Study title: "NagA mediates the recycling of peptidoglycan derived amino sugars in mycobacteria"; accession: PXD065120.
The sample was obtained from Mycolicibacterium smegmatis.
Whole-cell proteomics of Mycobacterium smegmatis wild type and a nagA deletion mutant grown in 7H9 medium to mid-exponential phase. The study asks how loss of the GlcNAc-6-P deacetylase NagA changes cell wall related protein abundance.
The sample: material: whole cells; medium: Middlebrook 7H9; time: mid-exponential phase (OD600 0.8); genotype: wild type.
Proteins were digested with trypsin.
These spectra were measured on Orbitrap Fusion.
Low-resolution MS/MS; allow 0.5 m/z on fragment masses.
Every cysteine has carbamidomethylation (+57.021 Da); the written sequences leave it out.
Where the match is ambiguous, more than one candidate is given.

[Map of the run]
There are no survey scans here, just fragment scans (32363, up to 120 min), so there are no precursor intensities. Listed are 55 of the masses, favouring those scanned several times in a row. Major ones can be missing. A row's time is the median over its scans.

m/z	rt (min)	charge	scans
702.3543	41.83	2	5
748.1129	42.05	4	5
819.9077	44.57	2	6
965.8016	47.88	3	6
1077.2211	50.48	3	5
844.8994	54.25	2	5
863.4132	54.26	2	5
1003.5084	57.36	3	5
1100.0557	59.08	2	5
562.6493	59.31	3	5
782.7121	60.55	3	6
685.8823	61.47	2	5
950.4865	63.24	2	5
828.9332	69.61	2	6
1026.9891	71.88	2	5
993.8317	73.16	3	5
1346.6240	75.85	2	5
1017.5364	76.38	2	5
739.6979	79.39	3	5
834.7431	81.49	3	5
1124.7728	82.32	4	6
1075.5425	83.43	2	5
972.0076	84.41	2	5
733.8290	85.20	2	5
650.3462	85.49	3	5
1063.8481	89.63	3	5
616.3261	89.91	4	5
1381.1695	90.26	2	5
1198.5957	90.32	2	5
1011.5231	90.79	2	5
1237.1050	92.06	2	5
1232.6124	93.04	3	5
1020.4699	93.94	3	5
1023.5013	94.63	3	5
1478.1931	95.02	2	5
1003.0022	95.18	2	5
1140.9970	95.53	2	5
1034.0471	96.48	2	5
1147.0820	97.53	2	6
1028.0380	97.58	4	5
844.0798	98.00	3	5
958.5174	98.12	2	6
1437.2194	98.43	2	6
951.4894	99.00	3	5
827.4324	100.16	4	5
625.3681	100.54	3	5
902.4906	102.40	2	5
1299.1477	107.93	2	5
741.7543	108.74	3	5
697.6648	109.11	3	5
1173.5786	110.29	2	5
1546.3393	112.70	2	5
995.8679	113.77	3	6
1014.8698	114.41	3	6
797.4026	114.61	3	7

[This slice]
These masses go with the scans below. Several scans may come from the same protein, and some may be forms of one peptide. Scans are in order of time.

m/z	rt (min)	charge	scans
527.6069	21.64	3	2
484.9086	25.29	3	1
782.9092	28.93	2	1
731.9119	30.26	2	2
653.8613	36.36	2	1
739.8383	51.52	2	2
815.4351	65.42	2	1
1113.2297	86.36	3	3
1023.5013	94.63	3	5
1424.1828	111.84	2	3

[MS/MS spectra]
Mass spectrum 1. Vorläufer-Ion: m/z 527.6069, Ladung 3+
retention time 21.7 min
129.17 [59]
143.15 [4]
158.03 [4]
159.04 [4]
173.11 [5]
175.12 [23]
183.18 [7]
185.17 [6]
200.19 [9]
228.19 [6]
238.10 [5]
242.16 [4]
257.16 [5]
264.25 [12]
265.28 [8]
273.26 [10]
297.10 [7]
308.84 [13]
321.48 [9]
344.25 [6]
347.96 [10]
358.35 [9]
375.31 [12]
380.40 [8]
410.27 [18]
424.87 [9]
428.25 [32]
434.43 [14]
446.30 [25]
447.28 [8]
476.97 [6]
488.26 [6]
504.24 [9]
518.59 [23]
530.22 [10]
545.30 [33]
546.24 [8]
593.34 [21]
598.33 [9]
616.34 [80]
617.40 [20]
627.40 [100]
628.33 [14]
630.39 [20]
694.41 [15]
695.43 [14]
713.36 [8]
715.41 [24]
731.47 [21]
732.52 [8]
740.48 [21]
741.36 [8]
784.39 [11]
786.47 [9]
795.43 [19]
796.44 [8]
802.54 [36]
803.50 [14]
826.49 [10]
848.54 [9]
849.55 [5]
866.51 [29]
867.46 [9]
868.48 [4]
Identified fragments: 175.12 = y1, 375.31 = y3, 446.30 = y4, 593.34 = y5, 297.10 = y5++, 694.41 = y6, 795.43 = y7, 866.51 = y8, 545.30 = b6, 616.34 = b7, 308.84 = b7++, 715.41 = b8, 358.35 = b8++, 786.47 = b9, 257.16 = y2-NH3, 428.25 = y4-H2O, 424.87 = y8-H2O++, 598.33 = b7-H2O, 273.26 = b3 or b6++, 447.28 = y4 M+1, 546.24 = b6 M+1, 617.40 = b7 M+1, 796.44 = y7 M+1, 867.46 = y8 M+1
Top candidate: KGSGSQAVATTM[Oxidation]ATVR
ID confidence: 99%
From: Pyruvate dehydrogenase E1 component (aceE, A0R0B0)

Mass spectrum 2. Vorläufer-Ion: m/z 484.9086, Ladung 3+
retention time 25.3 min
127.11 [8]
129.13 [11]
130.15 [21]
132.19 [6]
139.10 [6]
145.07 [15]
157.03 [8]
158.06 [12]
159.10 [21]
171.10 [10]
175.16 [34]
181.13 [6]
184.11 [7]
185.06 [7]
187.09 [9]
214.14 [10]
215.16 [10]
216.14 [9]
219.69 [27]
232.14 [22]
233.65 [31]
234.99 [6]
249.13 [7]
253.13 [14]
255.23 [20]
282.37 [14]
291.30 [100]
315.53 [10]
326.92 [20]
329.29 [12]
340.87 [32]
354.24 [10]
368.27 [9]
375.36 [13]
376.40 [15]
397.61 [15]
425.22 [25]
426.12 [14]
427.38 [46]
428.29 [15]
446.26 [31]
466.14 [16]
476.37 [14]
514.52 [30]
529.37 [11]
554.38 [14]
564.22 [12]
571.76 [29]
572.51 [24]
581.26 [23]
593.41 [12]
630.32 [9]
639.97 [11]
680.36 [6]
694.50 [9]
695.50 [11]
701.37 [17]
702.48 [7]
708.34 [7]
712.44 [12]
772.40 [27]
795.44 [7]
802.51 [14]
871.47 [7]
Against scan 1, this peptide measures about 128.09 Da lighter. The peaks in common include scan 1's y1, y3, y4, y5, y6 and y7.
Identified fragments: 175.16 = y1, 375.36 = y3, 446.26 = y4, 593.41 = y5, 694.50 = y6, 795.44 = y7, 145.07 = b2, 639.97 = b14++, 157.03 = y1-H2O, 158.06 = y1-NH3, 127.11 = b2-H2O, 184.11 = b3-H2O
Top candidate: GSGSQAVATTM[Oxidation]ATVR
ID confidence: 99%
From: Pyruvate dehydrogenase E1 component (aceE, A0R0B0)

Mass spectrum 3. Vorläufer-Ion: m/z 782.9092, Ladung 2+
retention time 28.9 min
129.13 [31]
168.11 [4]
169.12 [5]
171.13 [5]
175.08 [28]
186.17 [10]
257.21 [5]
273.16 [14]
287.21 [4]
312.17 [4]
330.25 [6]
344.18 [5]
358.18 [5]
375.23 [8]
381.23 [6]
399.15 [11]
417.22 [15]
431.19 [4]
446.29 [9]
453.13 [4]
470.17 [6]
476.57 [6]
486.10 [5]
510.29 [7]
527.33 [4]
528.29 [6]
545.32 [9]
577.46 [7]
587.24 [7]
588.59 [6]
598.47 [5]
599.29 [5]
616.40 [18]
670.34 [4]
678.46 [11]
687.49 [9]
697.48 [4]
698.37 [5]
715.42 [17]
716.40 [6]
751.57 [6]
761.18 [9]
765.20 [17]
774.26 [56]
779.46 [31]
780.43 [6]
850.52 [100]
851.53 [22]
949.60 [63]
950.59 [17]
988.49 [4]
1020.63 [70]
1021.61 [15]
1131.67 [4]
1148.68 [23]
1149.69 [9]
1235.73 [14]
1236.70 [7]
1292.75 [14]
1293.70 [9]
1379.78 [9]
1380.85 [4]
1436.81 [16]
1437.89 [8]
Relative to scan 1, this peptide measures about 16.00 Da lighter. The peaks in common include scan 1's b6, b7, b8, y1, y3 and y4. Moved by the same mass: scan 1's y5 to 577.46, y6 to 678.46, y7 to 779.46, y8 to 850.52.
Identified fragments: 175.08 = y1, 375.23 = y3, 446.29 = y4, 577.46 = y5, 678.46 = y6, 779.46 = y7, 850.52 = y8, 949.60 = y9, 1020.63 = y10, 1148.68 = y11, 1235.73 = y12, 1292.75 = y13, 1379.78 = y14, 1436.81 = y15, 186.17 = b2, 273.16 = b3, 330.25 = b4, 417.22 = b5, 545.32 = b6, 616.40 = b7, 715.42 = b8, 988.49 = b11, 257.21 = y2-NH3, 1131.67 = y11-NH3, 168.11 = b2-H2O, 169.12 = b2-NH3, 312.17 = b4-H2O, 399.15 = b5-H2O, 527.33 = b6-H2O, 528.29 = b6-NH3, 598.47 = b7-H2O, 697.48 = b8-H2O, 698.37 = b8-NH3, 774.26 = precursor-H2O++, 716.40 = b8 M+1, 780.43 = y7 M+1, 851.53 = y8 M+1, 950.59 = y9 M+1, 1021.61 = y10 M+1, 1149.69 = y11 M+1, 1236.70 = y12 M+1, 1293.70 = y13 M+1, 1380.85 = y14 M+1, 1437.89 = y15 M+1
Top candidate: KGSGSQAVATTMATVR
ID confidence: 99%
From: Pyruvate dehydrogenase E1 component (aceE, A0R0B0)

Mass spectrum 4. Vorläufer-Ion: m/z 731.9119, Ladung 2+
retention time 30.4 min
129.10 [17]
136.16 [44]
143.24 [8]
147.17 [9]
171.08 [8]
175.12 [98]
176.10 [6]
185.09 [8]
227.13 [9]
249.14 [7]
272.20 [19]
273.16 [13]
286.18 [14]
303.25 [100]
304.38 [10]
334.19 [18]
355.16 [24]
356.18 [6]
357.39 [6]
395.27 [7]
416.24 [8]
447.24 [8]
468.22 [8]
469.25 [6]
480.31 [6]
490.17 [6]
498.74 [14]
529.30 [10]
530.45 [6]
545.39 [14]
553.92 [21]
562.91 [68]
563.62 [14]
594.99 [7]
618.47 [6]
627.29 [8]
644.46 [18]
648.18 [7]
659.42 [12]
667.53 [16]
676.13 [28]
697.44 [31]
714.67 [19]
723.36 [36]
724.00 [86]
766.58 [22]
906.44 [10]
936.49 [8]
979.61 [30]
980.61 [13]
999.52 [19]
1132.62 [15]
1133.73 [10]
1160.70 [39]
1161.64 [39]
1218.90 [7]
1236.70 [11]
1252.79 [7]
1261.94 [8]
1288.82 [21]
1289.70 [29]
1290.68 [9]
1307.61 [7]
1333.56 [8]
Identified fragments: 175.12 = y1, 303.25 = y2, 529.30 = y4, 697.44 = y6, 171.08 = b2, 334.19 = b3, 447.24 = b4, 766.58 = b6, 1160.70 = b10, 1288.82 = b11, 286.18 = y2-NH3, 999.52 = y8-NH3, 143.24 = a2, 1132.62 = a10, 723.36 = precursor-H2O++, 136.16 = immonium Y
Top candidate: GLYLYRPAPEKR
ID confidence: 99%
From: Pyruvate dehydrogenase E1 component (aceE, A0R0B0)

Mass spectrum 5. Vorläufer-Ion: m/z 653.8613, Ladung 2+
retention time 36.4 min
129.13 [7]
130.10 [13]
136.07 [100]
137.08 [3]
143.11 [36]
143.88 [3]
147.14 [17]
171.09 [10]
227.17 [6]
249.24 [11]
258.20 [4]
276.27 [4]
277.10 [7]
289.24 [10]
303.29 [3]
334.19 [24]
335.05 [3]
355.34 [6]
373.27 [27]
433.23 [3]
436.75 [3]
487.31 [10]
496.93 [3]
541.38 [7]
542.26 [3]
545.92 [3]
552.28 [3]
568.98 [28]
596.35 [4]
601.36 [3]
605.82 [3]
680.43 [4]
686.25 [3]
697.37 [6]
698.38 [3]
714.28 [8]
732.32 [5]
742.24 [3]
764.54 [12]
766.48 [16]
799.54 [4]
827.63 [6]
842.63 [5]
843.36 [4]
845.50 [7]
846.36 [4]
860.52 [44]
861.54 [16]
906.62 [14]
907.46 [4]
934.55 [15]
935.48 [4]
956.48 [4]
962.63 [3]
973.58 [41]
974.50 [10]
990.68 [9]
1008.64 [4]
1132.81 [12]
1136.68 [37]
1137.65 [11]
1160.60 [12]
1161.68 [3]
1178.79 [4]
Compared with scan 4, the neutral mass is about 156.10 Da lighter. The peaks in common include that scan's b2, b3, b6 and b10. Moved by the same mass: scan 4's y2 to 147.14 (y1 here), y4 to 373.27 (y3 here), y6 to 541.38 (y5 here).
Identified fragments: 147.14 = y1, 276.27 = y2, 373.27 = y3, 541.38 = y5, 697.37 = y6, 860.52 = y7, 973.58 = y8, 487.31 = y8++, 1136.68 = y9, 568.98 = y9++, 171.09 = b2, 334.19 = b3, 766.48 = b6, 934.55 = b8, 1160.60 = b10, 129.13 = y1-H2O, 130.10 = y1-NH3, 258.20 = y2-H2O, 680.43 = y6-NH3, 956.48 = y8-NH3, 845.50 = b7-H2O, 143.11 = a2, 906.62 = a8, 136.07 = immonium Y, 542.26 = y5 M+1, 698.38 = y6 M+1, 846.36 = b7-H2O M+1, 861.54 = y7 M+1, 935.48 = b8 M+1, 974.50 = y8 M+1, 1137.65 = y9 M+1, 1161.68 = b10 M+1
Top candidate: GLYLYRPAPEK
ID confidence: 99%
From: Pyruvate dehydrogenase E1 component (aceE, A0R0B0)

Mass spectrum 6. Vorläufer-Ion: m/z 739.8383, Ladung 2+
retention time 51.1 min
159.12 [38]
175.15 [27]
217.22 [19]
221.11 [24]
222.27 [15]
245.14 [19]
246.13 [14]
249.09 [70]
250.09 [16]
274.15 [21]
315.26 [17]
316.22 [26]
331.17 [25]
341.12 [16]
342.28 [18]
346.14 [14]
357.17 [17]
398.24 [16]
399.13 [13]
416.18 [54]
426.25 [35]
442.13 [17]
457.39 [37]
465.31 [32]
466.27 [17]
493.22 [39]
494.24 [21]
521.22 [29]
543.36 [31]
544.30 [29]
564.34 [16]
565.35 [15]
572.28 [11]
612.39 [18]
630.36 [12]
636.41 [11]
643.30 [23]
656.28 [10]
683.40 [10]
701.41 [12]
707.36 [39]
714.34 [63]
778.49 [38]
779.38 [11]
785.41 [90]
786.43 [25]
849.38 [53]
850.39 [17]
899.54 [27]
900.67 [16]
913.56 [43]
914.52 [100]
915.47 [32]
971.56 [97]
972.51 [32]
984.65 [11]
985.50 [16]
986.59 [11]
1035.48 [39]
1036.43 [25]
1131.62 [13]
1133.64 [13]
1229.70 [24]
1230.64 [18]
Identified fragments: 175.15 = y1, 521.22 = y4, 636.41 = y5, 707.36 = y6, 778.49 = y7, 849.38 = y8, 1035.48 = y9, 274.15 = b3, 331.17 = b4, 630.36 = b6, 701.41 = b7, 426.25 = b5-H2O, 612.39 = b6-H2O, 683.40 = b7-H2O, 779.38 = y7 M+1, 850.39 = y8 M+1, 1036.43 = y9 M+1
Top candidate: TGDGLWAAADQM[Oxidation]AR
ID confidence: 99%
From: Pyruvate dehydrogenase E1 component (aceE, A0R0B0)

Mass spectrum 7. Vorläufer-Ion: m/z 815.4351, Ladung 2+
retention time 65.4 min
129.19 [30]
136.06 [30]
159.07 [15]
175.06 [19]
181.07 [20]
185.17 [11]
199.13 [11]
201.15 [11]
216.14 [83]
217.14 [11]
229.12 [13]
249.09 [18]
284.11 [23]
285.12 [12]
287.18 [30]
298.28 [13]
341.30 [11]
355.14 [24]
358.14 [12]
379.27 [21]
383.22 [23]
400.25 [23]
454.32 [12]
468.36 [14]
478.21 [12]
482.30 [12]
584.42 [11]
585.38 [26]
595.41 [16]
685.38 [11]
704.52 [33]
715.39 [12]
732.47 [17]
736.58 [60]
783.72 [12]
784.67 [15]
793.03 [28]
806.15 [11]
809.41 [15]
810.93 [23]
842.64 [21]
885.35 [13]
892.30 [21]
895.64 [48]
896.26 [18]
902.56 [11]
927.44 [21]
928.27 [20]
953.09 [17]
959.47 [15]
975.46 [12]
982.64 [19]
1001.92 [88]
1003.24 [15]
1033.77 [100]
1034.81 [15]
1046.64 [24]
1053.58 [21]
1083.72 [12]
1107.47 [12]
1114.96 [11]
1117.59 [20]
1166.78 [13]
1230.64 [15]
Identified fragments: 175.06 = y1, 585.38 = y5, 732.47 = y6, 902.56 = y8, 959.47 = y9, 1046.64 = y10, 1117.59 = y11, 1230.64 = y12, 736.58 = y14++, 159.07 = b2, 287.18 = b3, 400.25 = b4, 584.42 = b6, 341.30 = y3-H2O, 715.39 = y6-NH3, 383.22 = b4-NH3, 809.41 = b9-H2O
Top candidate: SAQILASGVAM[Oxidation]PEALR
ID confidence: 99%
From: Pyruvate dehydrogenase E1 component (aceE, A0R0B0)

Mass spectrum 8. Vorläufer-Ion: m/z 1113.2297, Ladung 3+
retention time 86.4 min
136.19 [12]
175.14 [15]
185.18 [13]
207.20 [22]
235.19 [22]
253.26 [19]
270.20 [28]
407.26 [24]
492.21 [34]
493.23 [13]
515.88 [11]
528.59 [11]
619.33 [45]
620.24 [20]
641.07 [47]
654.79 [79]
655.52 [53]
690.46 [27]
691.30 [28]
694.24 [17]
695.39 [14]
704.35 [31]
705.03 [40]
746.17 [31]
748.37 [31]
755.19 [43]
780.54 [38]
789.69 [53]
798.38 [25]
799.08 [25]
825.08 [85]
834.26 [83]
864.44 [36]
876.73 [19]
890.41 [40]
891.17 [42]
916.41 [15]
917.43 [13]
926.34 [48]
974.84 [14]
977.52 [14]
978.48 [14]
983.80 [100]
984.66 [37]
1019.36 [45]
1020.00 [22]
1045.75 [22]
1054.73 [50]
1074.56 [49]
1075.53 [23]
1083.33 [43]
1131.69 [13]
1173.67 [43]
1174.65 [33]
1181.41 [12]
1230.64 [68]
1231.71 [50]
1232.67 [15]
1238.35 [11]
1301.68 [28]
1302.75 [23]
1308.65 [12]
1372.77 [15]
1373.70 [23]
Identified fragments: 175.14 = y1, 492.21 = y3, 694.24 = y5, 864.44 = y7, 977.52 = y8, 1173.67 = y10, 1230.64 = y11, 1301.68 = y12, 1372.77 = y13, 270.20 = b2, 407.26 = b3, 619.33 = b5, 748.37 = b6, 916.41 = b8, 1074.56 = b10, 1308.65 = b12, 654.79 = b12++, 704.35 = b13++, 798.38 = b15++, 834.26 = b16++, 890.41 = b17++, 926.34 = b18++, 983.80 = b19++, 1019.36 = b20++, 1054.73 = b21++, 1083.33 = b22++, 1131.69 = b23++, 1181.41 = b24++, 1045.75 = b21-H2O++, 755.19 = b14++ or b23+++, 493.23 = y3 M+1, 620.24 = b5 M+1, 1075.53 = b10 M+1, 1174.65 = y10 M+1, 1231.71 = y11 M+1, 1302.75 = y12 M+1
Top candidate: LRHPDEPAGTPHVTSALADAAGPVIAVSDWMR
ID confidence: 99%
From: Pyruvate dehydrogenase E1 component (aceE, A0R0B0)

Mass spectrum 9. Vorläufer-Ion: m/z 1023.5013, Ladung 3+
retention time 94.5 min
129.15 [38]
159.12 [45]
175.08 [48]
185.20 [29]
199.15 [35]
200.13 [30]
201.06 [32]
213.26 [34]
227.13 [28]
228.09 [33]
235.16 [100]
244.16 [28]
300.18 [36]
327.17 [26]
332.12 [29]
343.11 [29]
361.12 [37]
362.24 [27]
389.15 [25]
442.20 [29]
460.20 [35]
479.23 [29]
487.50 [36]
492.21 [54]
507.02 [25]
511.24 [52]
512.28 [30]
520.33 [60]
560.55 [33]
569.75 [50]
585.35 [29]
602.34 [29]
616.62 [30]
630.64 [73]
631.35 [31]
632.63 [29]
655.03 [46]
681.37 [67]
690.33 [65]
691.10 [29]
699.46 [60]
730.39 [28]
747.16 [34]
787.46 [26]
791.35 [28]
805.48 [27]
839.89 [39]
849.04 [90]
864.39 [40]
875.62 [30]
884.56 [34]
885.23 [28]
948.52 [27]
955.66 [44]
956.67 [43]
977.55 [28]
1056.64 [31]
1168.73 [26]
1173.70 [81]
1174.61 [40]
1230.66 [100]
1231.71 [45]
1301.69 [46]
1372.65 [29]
Relative to scan 8, this peptide measures about 269.19 Da lighter. Recurring here: that scan's y1, y3, y7, y8, y10, y11, y12 and y13. Moved by the same mass, divided by the ion's charge: scan 8's b6 to 479.23 (b4 here), b10 to 805.48 (b8 here), b12++ to 520.33 (b10++ here), b13++ to 569.75 (b11++ here), b16++ to 699.46 (b14++ here).
Identified fragments: 175.08 = y1, 492.21 = y3, 864.39 = y7, 977.55 = y8, 1173.70 = y10, 1230.66 = y11, 1301.69 = y12, 1372.65 = y13, 235.16 = b2, 479.23 = b4, 805.48 = b8, 520.33 = b10++, 569.75 = b11++, 699.46 = b14++, 791.35 = b16++, 849.04 = b17++, 884.56 = b18++, 948.52 = b20++, 632.63 = b20+++, 332.12 = b3-H2O, 159.12 = immonium W, 1174.61 = y10 M+1
Top candidate: HPDEPAGTPHVTSALADAAGPVIAVSDWMR
ID confidence: 99%
From: Pyruvate dehydrogenase E1 component (aceE, A0R0B0)

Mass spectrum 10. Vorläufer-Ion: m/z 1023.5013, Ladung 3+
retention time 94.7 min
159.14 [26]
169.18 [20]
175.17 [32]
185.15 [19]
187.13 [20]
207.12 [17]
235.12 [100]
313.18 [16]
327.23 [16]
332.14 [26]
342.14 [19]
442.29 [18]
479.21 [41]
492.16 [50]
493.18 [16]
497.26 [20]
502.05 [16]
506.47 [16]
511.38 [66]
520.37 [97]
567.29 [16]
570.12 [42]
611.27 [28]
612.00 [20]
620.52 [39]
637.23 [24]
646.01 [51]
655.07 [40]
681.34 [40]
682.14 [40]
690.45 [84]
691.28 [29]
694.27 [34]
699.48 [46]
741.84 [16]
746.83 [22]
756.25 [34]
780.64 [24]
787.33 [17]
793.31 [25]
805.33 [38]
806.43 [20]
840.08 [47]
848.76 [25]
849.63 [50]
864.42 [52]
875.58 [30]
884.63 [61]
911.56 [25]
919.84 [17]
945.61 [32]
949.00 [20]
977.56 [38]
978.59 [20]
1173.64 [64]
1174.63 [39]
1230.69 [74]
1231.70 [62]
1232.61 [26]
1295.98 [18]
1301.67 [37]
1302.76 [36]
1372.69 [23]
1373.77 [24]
Same precursor as scan 9 and at about the same time. The peaks in common include that scan's y1, y3, y7, y8, y10, y11, y12 and y13.
Identified fragments: 175.17 = y1, 492.16 = y3, 694.27 = y5, 793.31 = y6, 864.42 = y7, 977.56 = y8, 1173.64 = y10, 1230.69 = y11, 1301.67 = y12, 1372.69 = y13, 1295.98 = y26++, 945.61 = y28+++, 235.12 = b2, 479.21 = b4, 805.33 = b8, 520.37 = b10++, 570.12 = b11++, 620.52 = b12++, 699.48 = b14++, 756.25 = b15++, 848.76 = b17++, 884.63 = b18++, 919.84 = b19++, 332.14 = b3-H2O, 787.33 = b8-H2O, 746.83 = b15-H2O++, 840.08 = b17-H2O++, 875.58 = b18-H2O++, 207.12 = a2, 159.14 = immonium W, 493.18 = y3 M+1, 806.43 = b8 M+1, 978.59 = y8 M+1, 1174.63 = y10 M+1, 1302.76 = y12 M+1
Top candidate: HPDEPAGTPHVTSALADAAGPVIAVSDWMR
ID confidence: 99%
From: Pyruvate dehydrogenase E1 component (aceE, A0R0B0)

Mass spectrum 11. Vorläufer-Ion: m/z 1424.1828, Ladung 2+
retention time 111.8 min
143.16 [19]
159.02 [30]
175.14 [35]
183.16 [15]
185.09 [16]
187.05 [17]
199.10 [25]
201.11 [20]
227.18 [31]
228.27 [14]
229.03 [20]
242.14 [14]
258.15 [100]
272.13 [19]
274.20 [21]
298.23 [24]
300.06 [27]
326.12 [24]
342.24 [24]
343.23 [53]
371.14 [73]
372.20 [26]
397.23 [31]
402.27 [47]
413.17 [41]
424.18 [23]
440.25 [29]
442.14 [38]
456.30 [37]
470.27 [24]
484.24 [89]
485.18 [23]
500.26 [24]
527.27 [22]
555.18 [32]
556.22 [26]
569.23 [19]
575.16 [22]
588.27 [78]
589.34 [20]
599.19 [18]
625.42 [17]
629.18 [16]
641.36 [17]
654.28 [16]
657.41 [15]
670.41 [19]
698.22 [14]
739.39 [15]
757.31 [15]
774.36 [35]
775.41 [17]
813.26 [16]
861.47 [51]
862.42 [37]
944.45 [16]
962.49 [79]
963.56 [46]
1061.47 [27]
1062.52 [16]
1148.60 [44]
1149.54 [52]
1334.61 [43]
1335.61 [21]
Identified fragments: 175.14 = y1, 402.27 = y3, 588.27 = y5, 774.36 = y6, 861.47 = y7, 962.49 = y8, 1061.47 = y9, 1148.60 = y10, 1334.61 = y11, 143.16 = b2, 258.15 = b3, 371.14 = b4, 484.24 = b5, 555.18 = b6, 757.31 = b8, 272.13 = y2-NH3, 739.39 = b8-H2O, 527.27 = a6, 159.02 = immonium W, 372.20 = b4 M+1, 485.18 = b5 M+1, 589.34 = y5 M+1, 775.41 = y6 M+1, 963.56 = y8 M+1, 1062.52 = y9 M+1, 1335.61 = y11 M+1
Top candidate: AADLLASDWDVAADVWSVTSWGELNR
ID confidence: 99%
From: Pyruvate dehydrogenase E1 component (aceE, A0R0B0)

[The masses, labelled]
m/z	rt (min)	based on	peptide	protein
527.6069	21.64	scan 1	KGSGSQAVATTM[Oxidation]ATVR	aceE
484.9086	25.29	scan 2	GSGSQAVATTM[Oxidation]ATVR	aceE
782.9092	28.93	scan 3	KGSGSQAVATTMATVR	aceE
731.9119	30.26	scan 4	GLYLYRPAPEKR	aceE
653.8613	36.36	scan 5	GLYLYRPAPEK	aceE
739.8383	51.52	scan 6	TGDGLWAAADQM[Oxidation]AR	aceE
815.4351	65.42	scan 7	SAQILASGVAM[Oxidation]PEALR	aceE
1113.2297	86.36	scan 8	LRHPDEPAGTPHVTSALADAAGPVIAVSDWMR	aceE
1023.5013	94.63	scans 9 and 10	HPDEPAGTPHVTSALADAAGPVIAVSDWMR	aceE
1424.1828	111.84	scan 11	AADLLASDWDVAADVWSVTSWGELNR	aceE

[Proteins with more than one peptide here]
- Scans 1, 2, 3, 4, 5, 6, 7, 8, 9, 10 and 11: 9 peptides of Pyruvate dehydrogenase E1 component (aceE, A0R0B0). These scans cover residues 519-534, 641-654, 747-758, 761-802 and 812-843 of its 929 residues.